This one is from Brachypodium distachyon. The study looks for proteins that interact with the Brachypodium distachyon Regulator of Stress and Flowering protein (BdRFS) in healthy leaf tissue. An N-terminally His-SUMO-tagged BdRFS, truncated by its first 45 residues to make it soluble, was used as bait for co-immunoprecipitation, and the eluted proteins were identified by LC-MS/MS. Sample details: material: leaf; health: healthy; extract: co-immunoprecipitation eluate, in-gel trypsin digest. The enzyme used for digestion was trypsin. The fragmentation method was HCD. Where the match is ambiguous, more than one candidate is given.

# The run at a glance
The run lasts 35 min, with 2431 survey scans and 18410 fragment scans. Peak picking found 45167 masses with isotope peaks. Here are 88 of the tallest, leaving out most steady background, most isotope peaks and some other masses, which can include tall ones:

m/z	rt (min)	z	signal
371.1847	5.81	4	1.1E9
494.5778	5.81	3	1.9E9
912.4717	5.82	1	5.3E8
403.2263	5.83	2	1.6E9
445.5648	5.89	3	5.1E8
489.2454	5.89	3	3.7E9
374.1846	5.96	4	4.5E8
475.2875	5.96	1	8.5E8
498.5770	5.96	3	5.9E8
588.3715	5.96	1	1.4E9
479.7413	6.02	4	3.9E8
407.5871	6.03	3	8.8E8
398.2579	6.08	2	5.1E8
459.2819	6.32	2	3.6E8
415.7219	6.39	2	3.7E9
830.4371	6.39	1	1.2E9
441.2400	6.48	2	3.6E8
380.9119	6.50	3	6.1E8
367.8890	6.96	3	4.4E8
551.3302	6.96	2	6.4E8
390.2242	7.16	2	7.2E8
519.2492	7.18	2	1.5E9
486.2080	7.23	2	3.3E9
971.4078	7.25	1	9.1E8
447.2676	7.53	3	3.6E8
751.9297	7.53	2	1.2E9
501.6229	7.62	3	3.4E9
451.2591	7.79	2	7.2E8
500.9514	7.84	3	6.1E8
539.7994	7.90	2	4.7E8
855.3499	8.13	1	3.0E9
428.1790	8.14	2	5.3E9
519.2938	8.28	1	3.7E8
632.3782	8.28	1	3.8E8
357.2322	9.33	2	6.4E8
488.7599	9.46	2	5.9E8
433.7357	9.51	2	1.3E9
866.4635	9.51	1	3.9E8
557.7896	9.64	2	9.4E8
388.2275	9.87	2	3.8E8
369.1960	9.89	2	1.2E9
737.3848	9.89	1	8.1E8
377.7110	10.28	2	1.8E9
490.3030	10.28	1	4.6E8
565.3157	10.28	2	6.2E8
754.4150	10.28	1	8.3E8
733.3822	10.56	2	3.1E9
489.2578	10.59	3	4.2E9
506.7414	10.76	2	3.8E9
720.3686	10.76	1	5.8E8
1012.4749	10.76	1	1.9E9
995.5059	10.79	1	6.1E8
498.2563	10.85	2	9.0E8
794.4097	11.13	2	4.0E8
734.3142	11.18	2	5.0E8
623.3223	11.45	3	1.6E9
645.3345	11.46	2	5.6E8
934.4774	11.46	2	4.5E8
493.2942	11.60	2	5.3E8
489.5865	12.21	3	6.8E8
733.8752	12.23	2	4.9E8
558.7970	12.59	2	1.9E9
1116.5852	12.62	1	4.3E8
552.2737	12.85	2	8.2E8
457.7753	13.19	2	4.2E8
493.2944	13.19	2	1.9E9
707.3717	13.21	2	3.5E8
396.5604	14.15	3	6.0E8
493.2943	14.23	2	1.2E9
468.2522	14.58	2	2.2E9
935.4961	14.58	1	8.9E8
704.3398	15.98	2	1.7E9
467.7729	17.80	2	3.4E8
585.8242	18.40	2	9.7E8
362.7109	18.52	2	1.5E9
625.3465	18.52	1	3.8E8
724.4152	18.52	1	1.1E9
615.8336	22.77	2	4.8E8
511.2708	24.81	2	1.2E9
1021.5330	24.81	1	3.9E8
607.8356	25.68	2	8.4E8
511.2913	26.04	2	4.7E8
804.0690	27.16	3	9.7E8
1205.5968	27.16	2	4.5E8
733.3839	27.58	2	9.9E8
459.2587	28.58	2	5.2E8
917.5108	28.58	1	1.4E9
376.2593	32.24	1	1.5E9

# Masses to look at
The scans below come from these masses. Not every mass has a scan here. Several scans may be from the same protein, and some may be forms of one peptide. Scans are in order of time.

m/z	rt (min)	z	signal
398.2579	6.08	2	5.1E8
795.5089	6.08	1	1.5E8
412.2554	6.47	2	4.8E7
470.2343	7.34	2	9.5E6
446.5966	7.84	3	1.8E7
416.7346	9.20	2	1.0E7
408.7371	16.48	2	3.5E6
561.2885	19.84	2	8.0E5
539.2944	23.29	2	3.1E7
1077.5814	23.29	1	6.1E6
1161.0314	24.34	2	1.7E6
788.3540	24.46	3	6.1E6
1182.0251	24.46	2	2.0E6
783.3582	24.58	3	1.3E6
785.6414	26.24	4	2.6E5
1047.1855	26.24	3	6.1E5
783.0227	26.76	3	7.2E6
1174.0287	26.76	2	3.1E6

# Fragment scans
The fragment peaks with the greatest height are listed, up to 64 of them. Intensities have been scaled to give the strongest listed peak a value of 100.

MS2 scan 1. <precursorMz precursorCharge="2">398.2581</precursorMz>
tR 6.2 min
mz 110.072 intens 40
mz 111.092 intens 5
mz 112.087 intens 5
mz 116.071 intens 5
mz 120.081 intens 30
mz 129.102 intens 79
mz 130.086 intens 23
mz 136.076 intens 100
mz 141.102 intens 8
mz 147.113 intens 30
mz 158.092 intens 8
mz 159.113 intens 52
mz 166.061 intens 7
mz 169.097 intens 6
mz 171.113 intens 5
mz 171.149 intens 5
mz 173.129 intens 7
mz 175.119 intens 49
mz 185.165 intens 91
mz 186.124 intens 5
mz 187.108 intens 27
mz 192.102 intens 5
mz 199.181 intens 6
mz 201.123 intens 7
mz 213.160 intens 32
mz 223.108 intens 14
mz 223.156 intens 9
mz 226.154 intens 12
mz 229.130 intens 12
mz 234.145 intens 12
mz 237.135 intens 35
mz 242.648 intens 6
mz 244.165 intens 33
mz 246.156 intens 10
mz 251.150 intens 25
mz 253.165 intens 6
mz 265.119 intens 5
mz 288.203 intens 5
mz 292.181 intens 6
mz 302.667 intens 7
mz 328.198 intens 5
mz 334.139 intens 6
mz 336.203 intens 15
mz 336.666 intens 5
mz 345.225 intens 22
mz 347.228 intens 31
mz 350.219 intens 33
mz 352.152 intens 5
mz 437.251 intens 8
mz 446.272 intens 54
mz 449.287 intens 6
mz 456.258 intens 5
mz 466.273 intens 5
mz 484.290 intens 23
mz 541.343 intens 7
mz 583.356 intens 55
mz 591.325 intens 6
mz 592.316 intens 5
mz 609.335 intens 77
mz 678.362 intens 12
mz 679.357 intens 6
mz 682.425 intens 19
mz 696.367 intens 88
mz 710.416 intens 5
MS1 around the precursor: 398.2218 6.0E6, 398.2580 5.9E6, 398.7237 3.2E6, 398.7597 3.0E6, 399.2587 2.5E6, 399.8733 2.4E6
Possible identities:
1) LVVHLSK 0.99
From: Ribulose bisphosphate carboxylase/oxygenase activase, chloroplastic (LOC100836073, I1IJ15)
Interpreted peaks: {"H immonium": 110.072, "y(1)-H2O": 129.102, "y(1)-NH3": 130.086, "y(1)": 147.113, "a(2)": 185.165, "b(2)": 213.160, "y(2)": 234.145, "y(4)++": 242.648, "y(5)++": 292.181, "VVH internal": 336.203, "y(3)": 347.228, "VHL internal": 350.219, "VHLS internal": 437.251, "b(4)": 449.287, "y(4)-H2O": 466.273, "y(4)": 484.290, "y(5)": 583.356, "y(6)": 682.425}

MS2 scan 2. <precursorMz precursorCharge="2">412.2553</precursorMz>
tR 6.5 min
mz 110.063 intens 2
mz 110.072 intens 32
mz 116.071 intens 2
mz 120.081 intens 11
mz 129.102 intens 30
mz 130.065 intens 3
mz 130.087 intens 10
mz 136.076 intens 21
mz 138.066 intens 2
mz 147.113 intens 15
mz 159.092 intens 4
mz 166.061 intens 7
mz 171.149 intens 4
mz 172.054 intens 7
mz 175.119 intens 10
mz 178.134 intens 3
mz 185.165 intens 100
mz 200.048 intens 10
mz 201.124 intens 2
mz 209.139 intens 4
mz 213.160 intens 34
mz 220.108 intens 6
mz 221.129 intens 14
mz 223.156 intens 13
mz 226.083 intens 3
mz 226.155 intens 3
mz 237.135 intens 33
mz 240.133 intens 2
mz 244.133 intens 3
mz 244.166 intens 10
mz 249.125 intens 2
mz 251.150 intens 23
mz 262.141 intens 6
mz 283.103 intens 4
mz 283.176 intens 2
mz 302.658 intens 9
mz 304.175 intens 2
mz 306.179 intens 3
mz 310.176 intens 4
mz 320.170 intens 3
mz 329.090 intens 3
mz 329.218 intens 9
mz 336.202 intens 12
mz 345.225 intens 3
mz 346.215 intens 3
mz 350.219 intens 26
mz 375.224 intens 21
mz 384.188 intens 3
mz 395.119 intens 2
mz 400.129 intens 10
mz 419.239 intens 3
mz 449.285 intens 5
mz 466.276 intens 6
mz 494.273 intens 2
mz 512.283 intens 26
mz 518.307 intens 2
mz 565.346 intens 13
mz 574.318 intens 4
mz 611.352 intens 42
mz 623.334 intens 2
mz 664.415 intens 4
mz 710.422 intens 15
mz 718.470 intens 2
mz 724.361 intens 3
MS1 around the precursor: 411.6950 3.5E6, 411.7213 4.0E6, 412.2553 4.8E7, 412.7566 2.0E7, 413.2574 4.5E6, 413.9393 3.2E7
Against scan 1, the neutral mass is about 27.99 Da heavier. Recurring here: scan 1's b(2), b(4) and y(1). Shifted by that mass, divided by the ion's charge: that scan's y(2) to 262.141, y(3) to 375.224, y(4) to 512.283, y(5) to 611.352, y(5)++ to 306.179.
Possible identities:
1) LVVHLS(fo)K 0.90
From: Ribulose bisphosphate carboxylase/oxygenase activase, chloroplastic (LOC100836073, I1IJ15)
Interpreted peaks: {"H immonium": 110.072, "y(1)-H2O": 129.102, "y(1)-NH3": 130.087, "y(1)": 147.113, "a(2)": 185.165, "VH-CO internal": 209.139, "b(2)": 213.160, "HL-CO internal": 223.156, "VH internal": 237.135, "HL internal": 251.150, "y(2)": 262.141, "y(5)++": 306.179, "VVH internal": 336.202, "VHL internal": 350.219, "y(3)": 375.224, "b(4)": 449.285, "y(4)-H2O": 494.273, "y(4)": 512.283, "y(5)": 611.352, "y(6)": 710.422}

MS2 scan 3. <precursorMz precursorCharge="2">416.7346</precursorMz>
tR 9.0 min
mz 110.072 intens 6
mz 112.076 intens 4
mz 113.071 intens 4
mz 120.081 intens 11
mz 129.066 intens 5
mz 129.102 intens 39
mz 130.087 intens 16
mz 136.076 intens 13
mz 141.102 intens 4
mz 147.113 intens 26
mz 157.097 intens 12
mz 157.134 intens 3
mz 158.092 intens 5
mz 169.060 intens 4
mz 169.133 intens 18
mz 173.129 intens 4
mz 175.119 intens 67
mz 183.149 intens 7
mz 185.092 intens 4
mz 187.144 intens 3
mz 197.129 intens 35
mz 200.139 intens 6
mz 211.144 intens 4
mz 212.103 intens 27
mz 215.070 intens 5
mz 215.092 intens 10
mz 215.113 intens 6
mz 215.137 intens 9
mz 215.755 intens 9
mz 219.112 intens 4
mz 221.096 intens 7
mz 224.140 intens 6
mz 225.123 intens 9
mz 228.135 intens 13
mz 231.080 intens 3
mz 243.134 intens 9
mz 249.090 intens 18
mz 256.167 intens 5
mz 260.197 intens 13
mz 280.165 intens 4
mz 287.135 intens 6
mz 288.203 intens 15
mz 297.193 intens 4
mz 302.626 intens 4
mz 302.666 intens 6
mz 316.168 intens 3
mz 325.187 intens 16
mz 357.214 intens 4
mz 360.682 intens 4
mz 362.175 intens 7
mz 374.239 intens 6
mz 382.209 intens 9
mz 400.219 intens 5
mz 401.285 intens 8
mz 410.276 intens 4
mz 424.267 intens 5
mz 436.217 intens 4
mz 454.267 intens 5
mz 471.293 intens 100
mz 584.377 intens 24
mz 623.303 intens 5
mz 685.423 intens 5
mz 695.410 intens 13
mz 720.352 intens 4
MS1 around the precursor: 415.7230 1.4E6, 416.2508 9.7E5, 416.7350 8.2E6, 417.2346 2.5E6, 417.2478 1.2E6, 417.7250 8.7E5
Possible identities:
1) M(ox)TLPNIK 0.99
From: Ribulose bisphosphate carboxylase/oxygenase activase, chloroplastic (LOC100836073, I1IJ15)
Interpreted peaks: {"y(1)-H2O": 129.102, "y(1)-NH3": 130.087, "y(1)": 147.113, "b(2)-CH4SO": 185.092, "a(2)": 221.096, "b(2)-H2O": 231.080, "b(2)": 249.090, "y(2)": 260.197, "LPN internal": 325.187, "y(3)-NH3": 357.214, "b(3)": 362.175, "y(3)": 374.239, "y(4)-NH3": 454.267, "y(4)": 471.293, "y(5)": 584.377, "y(6)": 685.423}

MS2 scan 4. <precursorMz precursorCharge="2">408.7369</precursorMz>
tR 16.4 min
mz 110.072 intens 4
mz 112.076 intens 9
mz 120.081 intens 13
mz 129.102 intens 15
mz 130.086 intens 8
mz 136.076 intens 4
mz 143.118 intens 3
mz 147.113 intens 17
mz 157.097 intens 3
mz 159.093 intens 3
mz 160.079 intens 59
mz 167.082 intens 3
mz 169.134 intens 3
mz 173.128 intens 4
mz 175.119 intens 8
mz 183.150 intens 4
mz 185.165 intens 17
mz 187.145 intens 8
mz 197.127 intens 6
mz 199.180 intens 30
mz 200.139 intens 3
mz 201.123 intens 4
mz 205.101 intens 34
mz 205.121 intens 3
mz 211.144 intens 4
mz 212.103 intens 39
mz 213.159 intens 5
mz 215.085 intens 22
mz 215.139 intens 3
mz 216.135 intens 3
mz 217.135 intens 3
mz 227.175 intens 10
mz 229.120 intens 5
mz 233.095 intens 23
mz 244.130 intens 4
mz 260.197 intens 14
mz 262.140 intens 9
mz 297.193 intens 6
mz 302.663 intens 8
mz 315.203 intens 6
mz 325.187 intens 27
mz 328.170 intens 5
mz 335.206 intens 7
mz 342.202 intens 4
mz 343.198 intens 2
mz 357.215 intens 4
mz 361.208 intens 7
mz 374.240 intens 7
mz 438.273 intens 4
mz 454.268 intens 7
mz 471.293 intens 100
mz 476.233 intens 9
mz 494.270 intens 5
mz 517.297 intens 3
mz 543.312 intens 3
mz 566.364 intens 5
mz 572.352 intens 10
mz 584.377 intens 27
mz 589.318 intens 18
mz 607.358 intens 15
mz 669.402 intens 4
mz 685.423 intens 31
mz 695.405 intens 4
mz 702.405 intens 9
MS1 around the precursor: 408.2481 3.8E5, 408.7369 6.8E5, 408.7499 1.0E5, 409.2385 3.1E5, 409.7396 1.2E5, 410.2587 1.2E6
Relative to scan 3, the neutral mass is about 16.00 Da lighter. The peaks in common include that scan's y(1), y(2), y(3), y(4), y(5) and y(6). Shifted by that mass: scan 3's b(2) to 233.095.
Possible identities:
1) MTLPNIK 0.99
From: Ribulose bisphosphate carboxylase/oxygenase activase, chloroplastic (LOC100836073, I1IJ15)
Interpreted peaks: {"y(1)-H2O": 129.102, "y(1)-NH3": 130.086, "y(1)": 147.113, "LP-CO internal": 183.150, "TL-CO internal": 187.145, "TL-H2O internal": 197.127, "a(2)": 205.101, "LP internal": 211.144, "PN internal": 212.103, "b(2)-H2O": 215.085, "TL internal": 215.139, "b(2)": 233.095, "y(2)": 260.197, "LPN internal": 325.187, "b(3)-H2O": 328.170, "y(3)-NH3": 357.215, "y(3)": 374.240, "LPNI internal": 438.273, "y(4)-NH3": 454.268, "y(4)": 471.293, "y(5)": 584.377, "y(6)": 685.423}

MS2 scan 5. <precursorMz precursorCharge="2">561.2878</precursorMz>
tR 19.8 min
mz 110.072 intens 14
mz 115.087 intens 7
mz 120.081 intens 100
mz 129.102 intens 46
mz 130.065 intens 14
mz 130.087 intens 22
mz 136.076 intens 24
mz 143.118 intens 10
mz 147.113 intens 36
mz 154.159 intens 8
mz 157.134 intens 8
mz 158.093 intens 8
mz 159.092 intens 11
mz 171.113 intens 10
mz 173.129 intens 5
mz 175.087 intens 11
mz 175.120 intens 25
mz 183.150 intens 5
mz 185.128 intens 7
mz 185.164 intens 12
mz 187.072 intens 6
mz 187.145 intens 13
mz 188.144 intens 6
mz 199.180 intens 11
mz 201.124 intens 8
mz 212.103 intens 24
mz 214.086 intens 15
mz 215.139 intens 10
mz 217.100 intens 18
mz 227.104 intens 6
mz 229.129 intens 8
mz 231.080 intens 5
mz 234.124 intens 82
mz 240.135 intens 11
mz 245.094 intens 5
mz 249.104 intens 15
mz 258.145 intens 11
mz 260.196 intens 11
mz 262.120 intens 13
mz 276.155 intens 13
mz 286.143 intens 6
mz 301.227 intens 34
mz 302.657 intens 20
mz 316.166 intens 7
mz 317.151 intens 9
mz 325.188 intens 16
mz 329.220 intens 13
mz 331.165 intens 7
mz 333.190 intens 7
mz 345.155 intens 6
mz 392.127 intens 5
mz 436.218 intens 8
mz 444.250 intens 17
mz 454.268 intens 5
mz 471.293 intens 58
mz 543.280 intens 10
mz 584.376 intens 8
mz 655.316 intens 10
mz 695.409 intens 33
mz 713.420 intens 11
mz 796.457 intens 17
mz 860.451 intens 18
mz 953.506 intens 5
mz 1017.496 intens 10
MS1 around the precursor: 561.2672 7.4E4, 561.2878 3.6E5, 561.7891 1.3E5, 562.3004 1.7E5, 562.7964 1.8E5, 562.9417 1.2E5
Against scan 3, the neutral mass is about 289.11 Da heavier. Shared peaks include scan 3's y(1), y(2), y(4) and y(5).
Possible identities:
1) NFM(ox)T(fo)LPNIK 0.90
From: Ribulose bisphosphate carboxylase/oxygenase activase, chloroplastic (LOC100836073, I1IJ15)
Interpreted peaks: {"F immonium": 120.081, "y(1)-H2O": 129.102, "y(1)-NH3": 130.087, "y(1)": 147.113, "PN internal": 212.103, "a(2)": 234.124, "b(2)-NH3": 245.094, "y(2)": 260.196, "b(2)": 262.120, "LPN internal": 325.188, "b(3)-CH4SO": 345.155, "b(3)-NH3": 392.127, "y(4)-NH3": 454.268, "y(4)": 471.293, "y(5)": 584.376, "y(6)-H2O": 695.409, "y(6)": 713.420, "y(7)-CH4SO": 796.457, "y(7)": 860.451}

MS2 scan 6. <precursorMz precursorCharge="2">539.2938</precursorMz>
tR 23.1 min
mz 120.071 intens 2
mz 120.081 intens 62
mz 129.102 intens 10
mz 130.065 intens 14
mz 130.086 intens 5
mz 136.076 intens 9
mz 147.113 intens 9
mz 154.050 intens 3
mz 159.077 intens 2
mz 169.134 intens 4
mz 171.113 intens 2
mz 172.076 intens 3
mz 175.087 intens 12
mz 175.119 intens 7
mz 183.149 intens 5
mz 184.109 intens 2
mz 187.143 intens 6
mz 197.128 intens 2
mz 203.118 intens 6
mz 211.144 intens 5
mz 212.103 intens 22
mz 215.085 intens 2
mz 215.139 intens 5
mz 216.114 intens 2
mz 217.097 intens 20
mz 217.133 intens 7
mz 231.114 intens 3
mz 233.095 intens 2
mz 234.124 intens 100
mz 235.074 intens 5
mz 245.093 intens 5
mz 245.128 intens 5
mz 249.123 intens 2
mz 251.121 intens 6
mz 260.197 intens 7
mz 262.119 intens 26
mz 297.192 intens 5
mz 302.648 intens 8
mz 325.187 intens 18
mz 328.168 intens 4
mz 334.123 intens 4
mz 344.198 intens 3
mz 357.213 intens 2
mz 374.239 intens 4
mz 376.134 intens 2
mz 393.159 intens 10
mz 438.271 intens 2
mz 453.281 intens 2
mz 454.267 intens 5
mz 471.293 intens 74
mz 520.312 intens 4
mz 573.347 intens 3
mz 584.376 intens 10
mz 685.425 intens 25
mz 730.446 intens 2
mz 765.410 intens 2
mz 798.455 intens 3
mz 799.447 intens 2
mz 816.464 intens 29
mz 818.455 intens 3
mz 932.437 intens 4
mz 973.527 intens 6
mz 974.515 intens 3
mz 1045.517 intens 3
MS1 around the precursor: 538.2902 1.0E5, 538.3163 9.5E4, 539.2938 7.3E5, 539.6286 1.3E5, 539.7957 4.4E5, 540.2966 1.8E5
Against scan 4, this peptide measures about 261.11 Da heavier. Recurring here: that scan's y(1), y(2), y(3), y(4), y(5) and y(6).
Possible identities:
1) NFMTLPNIK 0.99
From: Ribulose bisphosphate carboxylase/oxygenase activase, chloroplastic (LOC100836073, I1IJ15)
Interpreted peaks: {"F immonium": 120.081, "y(1)-H2O": 129.102, "y(1)-NH3": 130.086, "y(1)": 147.113, "LP-CO internal": 183.149, "PN-CO internal": 184.109, "TL-CO internal": 187.143, "TL-H2O internal": 197.128, "LP internal": 211.144, "PN internal": 212.103, "MT-H2O internal": 215.085, "TL internal": 215.139, "MT internal": 233.095, "a(2)": 234.124, "b(2)-NH3": 245.093, "y(2)": 260.197, "b(2)": 262.119, "LPN internal": 325.187, "y(3)-NH3": 357.213, "y(3)": 374.239, "b(3)-NH3": 376.134, "b(3)": 393.159, "LPNI internal": 438.271, "y(4)-H2O": 453.281, "y(4)-NH3": 454.267, "y(4)": 471.293, "y(5)": 584.376, "y(6)": 685.425, "y(7)-H2O": 798.455, "y(7)": 816.464}

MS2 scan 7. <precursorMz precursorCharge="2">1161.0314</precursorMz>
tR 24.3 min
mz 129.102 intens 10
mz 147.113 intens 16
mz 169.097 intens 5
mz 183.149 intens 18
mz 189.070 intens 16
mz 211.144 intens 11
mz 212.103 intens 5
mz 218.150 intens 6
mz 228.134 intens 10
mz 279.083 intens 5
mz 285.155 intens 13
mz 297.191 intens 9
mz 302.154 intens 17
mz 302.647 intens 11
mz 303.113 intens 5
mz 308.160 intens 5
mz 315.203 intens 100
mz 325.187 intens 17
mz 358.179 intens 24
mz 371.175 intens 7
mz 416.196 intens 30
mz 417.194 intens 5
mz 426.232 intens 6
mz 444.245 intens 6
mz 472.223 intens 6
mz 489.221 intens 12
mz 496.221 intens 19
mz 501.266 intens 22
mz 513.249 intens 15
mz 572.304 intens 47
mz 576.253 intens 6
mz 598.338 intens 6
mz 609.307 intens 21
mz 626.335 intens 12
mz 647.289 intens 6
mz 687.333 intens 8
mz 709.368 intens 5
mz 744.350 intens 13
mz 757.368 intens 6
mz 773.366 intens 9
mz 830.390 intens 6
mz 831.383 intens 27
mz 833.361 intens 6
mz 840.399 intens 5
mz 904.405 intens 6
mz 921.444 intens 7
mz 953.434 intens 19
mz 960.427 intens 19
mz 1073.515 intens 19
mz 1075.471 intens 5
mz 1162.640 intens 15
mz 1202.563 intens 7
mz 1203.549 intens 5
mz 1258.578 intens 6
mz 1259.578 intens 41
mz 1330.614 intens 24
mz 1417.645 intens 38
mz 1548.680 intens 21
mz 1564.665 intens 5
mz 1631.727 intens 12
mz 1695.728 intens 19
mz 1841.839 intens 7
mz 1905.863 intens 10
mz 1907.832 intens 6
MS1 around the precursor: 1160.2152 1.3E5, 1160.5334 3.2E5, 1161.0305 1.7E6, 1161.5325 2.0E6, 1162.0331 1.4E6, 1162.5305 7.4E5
Possible identities:
1) MGINPIM(ox)MSAGELESGN(deam)AGEPAK 0.80
2) MGINPIMM(ox)SAGELESGN(deam)AGEPAK 0.20
Localization is not certain.
From: Ribulose bisphosphate carboxylase/oxygenase activase, chloroplastic (LOC100836073, I1IJ15)
Interpreted peaks (top candidate): {"y(1)-H2O": 129.102, "y(1)": 147.113, "PA internal": 169.097, "PI-CO internal": 183.149, "b(2)": 189.070, "PI internal": 211.144, "NP internal": 212.103, "y(2)": 218.150, "IN internal": 228.134, "M(ox)M internal": 279.083, "GIN internal": 285.155, "y(3)-H2O": 297.191, "b(3)": 302.154, "y(3)": 315.203, "INP internal": 325.187, "PIM(ox) internal": 358.179, "b(4)": 416.196, "y(4)-H2O": 426.232, "y(4)": 444.245, "NPIM(ox) internal": 472.223, "PIM(ox)M internal": 489.221, "b(5)-NH3": 496.221, "y(5)": 501.266, "b(5)": 513.249, "y(6)": 572.304, "PIM(ox)MS internal": 576.253, "a(6)": 598.338, "b(6)-NH3": 609.307, "b(6)": 626.335, "PIM(ox)MSA internal": 647.289, "y(7)": 687.333, "b(7)-CH4SO": 709.368, "y(8)": 744.350, "b(7)": 773.366, "y(9)": 831.383, "b(8)": 904.405, "y(19)++": 953.434, "y(10)": 960.427, "y(11)": 1073.515, "y(12)": 1202.563, "y(13)": 1259.578, "y(14)": 1330.614, "y(15)": 1417.645, "y(16)": 1548.680, "y(17)-CH4SO": 1631.727, "y(17)": 1695.728, "y(19)": 1905.863}

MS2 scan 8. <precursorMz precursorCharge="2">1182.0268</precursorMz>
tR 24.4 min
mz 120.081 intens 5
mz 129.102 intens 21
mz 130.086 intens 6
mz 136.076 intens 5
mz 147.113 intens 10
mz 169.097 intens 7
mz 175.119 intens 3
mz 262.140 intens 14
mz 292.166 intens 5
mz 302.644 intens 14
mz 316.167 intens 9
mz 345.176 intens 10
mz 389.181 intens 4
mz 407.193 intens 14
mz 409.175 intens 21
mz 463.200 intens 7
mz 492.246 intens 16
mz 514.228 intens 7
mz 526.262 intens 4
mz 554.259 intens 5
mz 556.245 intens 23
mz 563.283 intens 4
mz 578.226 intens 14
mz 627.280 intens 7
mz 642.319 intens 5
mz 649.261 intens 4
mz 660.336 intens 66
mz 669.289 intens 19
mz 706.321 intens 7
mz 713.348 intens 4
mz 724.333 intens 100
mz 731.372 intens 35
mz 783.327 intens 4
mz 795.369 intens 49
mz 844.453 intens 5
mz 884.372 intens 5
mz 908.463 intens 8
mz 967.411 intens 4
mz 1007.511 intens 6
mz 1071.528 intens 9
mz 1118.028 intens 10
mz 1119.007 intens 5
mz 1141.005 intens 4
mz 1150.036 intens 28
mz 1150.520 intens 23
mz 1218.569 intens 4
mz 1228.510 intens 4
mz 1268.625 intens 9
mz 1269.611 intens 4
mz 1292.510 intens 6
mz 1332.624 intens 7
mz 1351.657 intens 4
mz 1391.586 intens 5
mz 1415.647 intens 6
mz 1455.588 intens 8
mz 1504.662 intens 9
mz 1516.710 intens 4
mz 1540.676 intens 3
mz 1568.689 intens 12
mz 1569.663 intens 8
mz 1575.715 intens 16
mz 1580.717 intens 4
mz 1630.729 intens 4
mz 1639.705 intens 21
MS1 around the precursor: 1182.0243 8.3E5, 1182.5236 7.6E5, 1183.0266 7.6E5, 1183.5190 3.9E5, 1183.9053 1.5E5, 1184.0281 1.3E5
Possible identities:
1) KYDFDNTM(ox)GGFYIAPAFM(ox)DK 0.99
From: Ribulose bisphosphate carboxylase/oxygenase activase, chloroplastic (LOC100836073, I1IJ15)
Interpreted peaks: {"F immonium": 120.081, "y(1)-H2O": 129.102, "y(1)-NH3": 130.086, "Y immonium": 136.076, "y(1)": 147.113, "AP internal": 169.097, "y(2)": 262.140, "b(2)": 292.166, "PAF internal": 316.167, "y(3)-CH4SO": 345.176, "b(3)-H2O": 389.181, "b(3)": 407.193, "y(3)": 409.175, "PAFM(ox) internal": 463.200, "y(4)-CH4SO": 492.246, "a(4)": 526.262, "b(4)": 554.259, "y(4)": 556.245, "y(5)-CH4SO": 563.283, "PAFM(ox)D internal": 578.226, "y(5)": 627.280, "y(6)-CH4SO": 660.336, "b(5)": 669.289, "y(6)-H2O": 706.321, "y(6)": 724.333, "y(7)-CH4SO": 731.372, "b(6)": 783.327, "y(7)": 795.369, "y(8)-CH4SO": 844.453, "b(7)": 884.372, "y(8)": 908.463, "b(8)-CH4SO": 967.411, "y(9)": 1071.528, "y(10)": 1218.569, "y(12)-CH4SO": 1268.625, "b(11)": 1292.510, "y(12)": 1332.624, "b(12)-CH4SO": 1391.586, "b(12)": 1455.588, "y(14)-CH4SO": 1516.710, "a(13)": 1540.676, "b(13)": 1568.689, "b(14)-CH4SO": 1575.715, "y(14)": 1580.717, "b(14)": 1639.705}

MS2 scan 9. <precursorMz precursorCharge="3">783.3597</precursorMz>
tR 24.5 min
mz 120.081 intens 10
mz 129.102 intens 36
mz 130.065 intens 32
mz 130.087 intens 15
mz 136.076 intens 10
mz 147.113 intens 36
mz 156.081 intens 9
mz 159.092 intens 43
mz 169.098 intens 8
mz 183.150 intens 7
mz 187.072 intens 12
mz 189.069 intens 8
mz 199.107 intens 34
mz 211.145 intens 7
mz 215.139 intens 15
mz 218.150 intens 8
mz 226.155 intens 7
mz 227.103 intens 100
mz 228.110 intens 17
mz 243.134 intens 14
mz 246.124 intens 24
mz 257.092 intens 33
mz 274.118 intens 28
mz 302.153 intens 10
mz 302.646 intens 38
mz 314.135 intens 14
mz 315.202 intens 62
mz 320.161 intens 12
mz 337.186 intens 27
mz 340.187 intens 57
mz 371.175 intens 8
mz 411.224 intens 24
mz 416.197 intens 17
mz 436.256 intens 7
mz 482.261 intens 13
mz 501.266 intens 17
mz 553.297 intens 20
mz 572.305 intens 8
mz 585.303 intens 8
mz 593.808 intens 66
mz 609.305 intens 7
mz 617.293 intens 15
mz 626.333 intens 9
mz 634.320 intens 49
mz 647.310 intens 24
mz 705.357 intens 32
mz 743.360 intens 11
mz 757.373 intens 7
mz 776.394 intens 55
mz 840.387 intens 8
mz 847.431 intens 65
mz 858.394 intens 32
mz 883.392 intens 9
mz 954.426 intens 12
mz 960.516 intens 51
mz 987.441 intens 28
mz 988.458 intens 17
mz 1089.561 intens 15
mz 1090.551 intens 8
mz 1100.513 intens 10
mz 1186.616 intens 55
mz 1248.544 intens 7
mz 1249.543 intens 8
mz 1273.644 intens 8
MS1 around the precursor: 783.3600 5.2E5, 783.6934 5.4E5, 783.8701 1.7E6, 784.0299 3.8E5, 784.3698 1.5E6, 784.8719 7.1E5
Possible identities:
1) MGINPIMM(ox)SAGELES(fo)GNAGEPAK 0.80
2) MGINPIM(ox)MSAGELES(fo)GNAGEPAK 0.05
Localization is not certain.
From: Ribulose bisphosphate carboxylase/oxygenase activase, chloroplastic (LOC100836073, I1IJ15)
Interpreted peaks (top candidate): {"y(1)-H2O": 129.102, "y(1)-NH3": 130.087, "y(1)": 147.113, "b(2)": 189.069, "y(2)": 218.150, "b(3)": 302.153, "y(3)": 315.202, "b(4)": 416.197, "y(5)": 501.266, "y(6)": 572.305, "b(6)-NH3": 609.305, "b(6)": 626.333, "b(7)": 757.373, "y(9)-H2O": 840.387, "y(9)": 858.394, "y(10)": 987.441, "y(11)": 1100.513, "b(12)": 1248.544, "b(12) isotope": 1249.543}

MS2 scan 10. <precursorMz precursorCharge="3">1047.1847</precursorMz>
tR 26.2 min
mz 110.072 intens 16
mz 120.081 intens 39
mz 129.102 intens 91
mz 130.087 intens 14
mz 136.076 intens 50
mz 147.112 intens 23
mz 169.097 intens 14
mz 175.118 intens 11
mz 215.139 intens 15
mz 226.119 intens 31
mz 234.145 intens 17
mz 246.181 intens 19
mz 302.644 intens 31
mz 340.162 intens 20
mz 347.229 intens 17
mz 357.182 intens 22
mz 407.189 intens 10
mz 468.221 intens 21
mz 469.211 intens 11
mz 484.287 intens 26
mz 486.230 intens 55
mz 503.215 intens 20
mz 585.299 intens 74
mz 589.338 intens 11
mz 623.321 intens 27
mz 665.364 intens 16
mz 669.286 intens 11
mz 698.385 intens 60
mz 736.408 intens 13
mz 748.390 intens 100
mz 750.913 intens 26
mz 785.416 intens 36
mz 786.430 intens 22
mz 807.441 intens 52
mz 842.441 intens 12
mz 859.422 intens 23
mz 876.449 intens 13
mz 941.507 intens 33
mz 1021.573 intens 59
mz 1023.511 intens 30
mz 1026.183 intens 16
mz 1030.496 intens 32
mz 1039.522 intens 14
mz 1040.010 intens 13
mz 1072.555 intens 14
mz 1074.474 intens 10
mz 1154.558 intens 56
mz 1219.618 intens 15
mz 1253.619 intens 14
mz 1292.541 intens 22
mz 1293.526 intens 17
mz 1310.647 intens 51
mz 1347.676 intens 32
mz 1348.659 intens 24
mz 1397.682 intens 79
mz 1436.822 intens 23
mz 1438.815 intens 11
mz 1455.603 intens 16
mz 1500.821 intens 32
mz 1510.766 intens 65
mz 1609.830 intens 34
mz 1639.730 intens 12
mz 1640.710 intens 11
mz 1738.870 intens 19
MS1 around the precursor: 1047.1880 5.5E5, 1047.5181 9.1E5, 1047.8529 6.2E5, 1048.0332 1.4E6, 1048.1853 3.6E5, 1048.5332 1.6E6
Relative to scan 8, this peptide measures about 776.49 Da heavier. The peaks in common include that scan's b(3), b(5), b(12), b(14) and y(1). Moved by the same mass: that scan's y(6) to 1500.821 (y(13) here).
Possible identities:
1) KYDFDNTM(ox)GGFYIAPAFM(ox)DKLVVHLSK 0.90
From: Ribulose bisphosphate carboxylase/oxygenase activase, chloroplastic (LOC100836073, I1IJ15)
Interpreted peaks: {"H immonium": 110.072, "F immonium": 120.081, "y(1)-H2O": 129.102, "y(1)-NH3": 130.087, "Y immonium": 136.076, "y(1)": 147.112, "y(2)": 234.145, "y(3)": 347.229, "b(3)": 407.189, "y(4)": 484.287, "b(5)": 669.286, "y(13)++": 750.913, "y(14)++": 786.430, "b(11)": 1292.541, "y(13)-CH4SO": 1436.822, "b(12)": 1455.603, "y(13)": 1500.821, "b(14)": 1639.730}
Further peaks fit a co-eluting peptide: GGNKEVLSGVMFQPFEEVK, charge 2, m/z 1048.04; its peaks: y(2) 246.181, b(5) 486.230, b(6) 585.299, b(7) 698.385, y(6) 748.390, b(8) 785.416, y(7) 876.449, b(10) 941.507, y(8) 1023.511, y(9) 1154.558, b(12) 1219.618, y(10) 1253.619, y(11) 1310.647, b(13) 1347.676, y(12) 1397.682, y(13) 1510.766, y(14) 1609.830, y(15) 1738.870

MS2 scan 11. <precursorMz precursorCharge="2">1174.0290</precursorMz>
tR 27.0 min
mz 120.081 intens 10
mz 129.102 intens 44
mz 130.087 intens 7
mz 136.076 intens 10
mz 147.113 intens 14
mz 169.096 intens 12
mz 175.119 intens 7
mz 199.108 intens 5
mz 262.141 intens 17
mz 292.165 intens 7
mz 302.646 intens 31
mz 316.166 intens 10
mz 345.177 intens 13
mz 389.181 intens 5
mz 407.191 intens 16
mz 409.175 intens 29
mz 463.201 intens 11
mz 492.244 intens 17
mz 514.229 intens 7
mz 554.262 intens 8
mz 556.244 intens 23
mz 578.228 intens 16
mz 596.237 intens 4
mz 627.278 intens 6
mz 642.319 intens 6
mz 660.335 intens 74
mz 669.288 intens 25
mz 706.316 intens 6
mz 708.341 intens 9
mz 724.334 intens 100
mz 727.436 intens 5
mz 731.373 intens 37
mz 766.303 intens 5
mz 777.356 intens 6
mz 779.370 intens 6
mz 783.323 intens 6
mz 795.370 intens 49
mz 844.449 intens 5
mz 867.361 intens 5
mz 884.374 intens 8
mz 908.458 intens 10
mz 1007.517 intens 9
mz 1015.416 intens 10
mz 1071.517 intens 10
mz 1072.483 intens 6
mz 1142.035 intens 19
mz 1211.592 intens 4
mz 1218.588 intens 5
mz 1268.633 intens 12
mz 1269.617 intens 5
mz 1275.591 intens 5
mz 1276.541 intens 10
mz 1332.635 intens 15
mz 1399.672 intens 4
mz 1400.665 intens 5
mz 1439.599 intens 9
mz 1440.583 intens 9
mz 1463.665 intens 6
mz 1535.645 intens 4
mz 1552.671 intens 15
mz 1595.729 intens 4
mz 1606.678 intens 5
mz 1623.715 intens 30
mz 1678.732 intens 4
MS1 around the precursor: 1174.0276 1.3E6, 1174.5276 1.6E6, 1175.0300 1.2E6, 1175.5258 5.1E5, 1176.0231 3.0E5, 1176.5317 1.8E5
Compared with scan 8, this peptide measures about 16.00 Da lighter. Recurring here: that scan's y(4), y(5), y(6), y(7), y(8), y(9), y(10) and y(12). Moved by the same mass: that scan's b(11) to 1276.541, b(12) to 1439.599, b(13) to 1552.671, b(14) to 1623.715.
Possible identities:
1) KYDFDNTMGGFYIAPAFM(ox)DK 0.99
From: Ribulose bisphosphate carboxylase/oxygenase activase, chloroplastic (LOC100836073, I1IJ15)
Interpreted peaks: {"F immonium": 120.081, "y(1)-H2O": 129.102, "y(1)-NH3": 130.087, "Y immonium": 136.076, "y(1)": 147.113, "AP internal": 169.096, "y(2)": 262.141, "b(2)": 292.165, "PAF internal": 316.166, "y(3)-CH4SO": 345.177, "b(3)-H2O": 389.181, "b(3)": 407.191, "y(3)": 409.175, "PAFM(ox) internal": 463.201, "y(4)-CH4SO": 492.244, "b(4)": 554.262, "y(4)": 556.244, "PAFM(ox)D internal": 578.228, "y(5)": 627.278, "y(6)-CH4SO": 660.335, "b(5)": 669.288, "y(6)-H2O": 706.316, "y(6)": 724.334, "y(7)-CH4SO": 731.373, "b(6)-NH3": 766.303, "y(7)-H2O": 777.356, "b(6)": 783.323, "y(7)": 795.370, "b(7)-NH3": 867.361, "b(7)": 884.374, "y(8)": 908.458, "y(9)-CH4SO": 1007.517, "b(8)": 1015.416, "y(9)": 1071.517, "y(10)": 1218.588, "y(12)-CH4SO": 1268.633, "y(11)": 1275.591, "b(11)": 1276.541, "y(12)": 1332.635, "y(13)-CH4SO": 1399.672, "y(13)-CH4SO isotope": 1400.665, "b(12)": 1439.599, "y(13)": 1463.665, "b(13)-NH3": 1535.645, "b(13)": 1552.671, "a(14)": 1595.729, "b(14)-NH3": 1606.678, "b(14)": 1623.715, "y(15)": 1678.732}

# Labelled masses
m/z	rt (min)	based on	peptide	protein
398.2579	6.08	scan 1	LVVHLSK	Ribulose bisphosphate carboxylase/oxygenase activase, chloroplastic (I1IJ15)
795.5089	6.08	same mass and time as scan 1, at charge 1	LVVHLSK	Ribulose bisphosphate carboxylase/oxygenase activase, chloroplastic (I1IJ15)
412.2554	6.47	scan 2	LVVHLS(fo)K	Ribulose bisphosphate carboxylase/oxygenase activase, chloroplastic (I1IJ15)
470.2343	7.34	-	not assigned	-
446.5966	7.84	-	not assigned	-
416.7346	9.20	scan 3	M(ox)TLPNIK	Ribulose bisphosphate carboxylase/oxygenase activase, chloroplastic (I1IJ15)
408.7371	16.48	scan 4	MTLPNIK	Ribulose bisphosphate carboxylase/oxygenase activase, chloroplastic (I1IJ15)
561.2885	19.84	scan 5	NFM(ox)T(fo)LPNIK	Ribulose bisphosphate carboxylase/oxygenase activase, chloroplastic (I1IJ15)
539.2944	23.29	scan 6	NFMTLPNIK	Ribulose bisphosphate carboxylase/oxygenase activase, chloroplastic (I1IJ15)
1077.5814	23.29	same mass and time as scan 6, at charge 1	NFMTLPNIK	Ribulose bisphosphate carboxylase/oxygenase activase, chloroplastic (I1IJ15)
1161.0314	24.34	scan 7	MGINPIM(ox)MSAGELESGN(deam)AGEPAK (site uncertain)	Ribulose bisphosphate carboxylase/oxygenase activase, chloroplastic (I1IJ15)
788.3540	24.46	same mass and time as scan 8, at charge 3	KYDFDNTM(ox)GGFYIAPAFM(ox)DK	Ribulose bisphosphate carboxylase/oxygenase activase, chloroplastic (I1IJ15)
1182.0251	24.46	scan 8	KYDFDNTM(ox)GGFYIAPAFM(ox)DK	Ribulose bisphosphate carboxylase/oxygenase activase, chloroplastic (I1IJ15)
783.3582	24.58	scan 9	MGINPIMM(ox)SAGELES(fo)GNAGEPAK (site uncertain)	Ribulose bisphosphate carboxylase/oxygenase activase, chloroplastic (I1IJ15)
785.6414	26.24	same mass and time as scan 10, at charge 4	KYDFDNTM(ox)GGFYIAPAFM(ox)DKLVVHLSK	Ribulose bisphosphate carboxylase/oxygenase activase, chloroplastic (I1IJ15)
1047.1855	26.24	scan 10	KYDFDNTM(ox)GGFYIAPAFM(ox)DKLVVHLSK	Ribulose bisphosphate carboxylase/oxygenase activase, chloroplastic (I1IJ15)
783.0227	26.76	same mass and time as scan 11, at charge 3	KYDFDNTMGGFYIAPAFM(ox)DK	Ribulose bisphosphate carboxylase/oxygenase activase, chloroplastic (I1IJ15)
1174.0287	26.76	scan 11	KYDFDNTMGGFYIAPAFM(ox)DK	Ribulose bisphosphate carboxylase/oxygenase activase, chloroplastic (I1IJ15)

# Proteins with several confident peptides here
- Scans 1, 2, 3, 4, 5, 6, 7, 8, 9, 10 and 11: 6 peptides of Ribulose bisphosphate carboxylase/oxygenase activase, chloroplastic (LOC100836073, I1IJ15). These scans cover residues 112-147 and 173-195 of its 465 residues.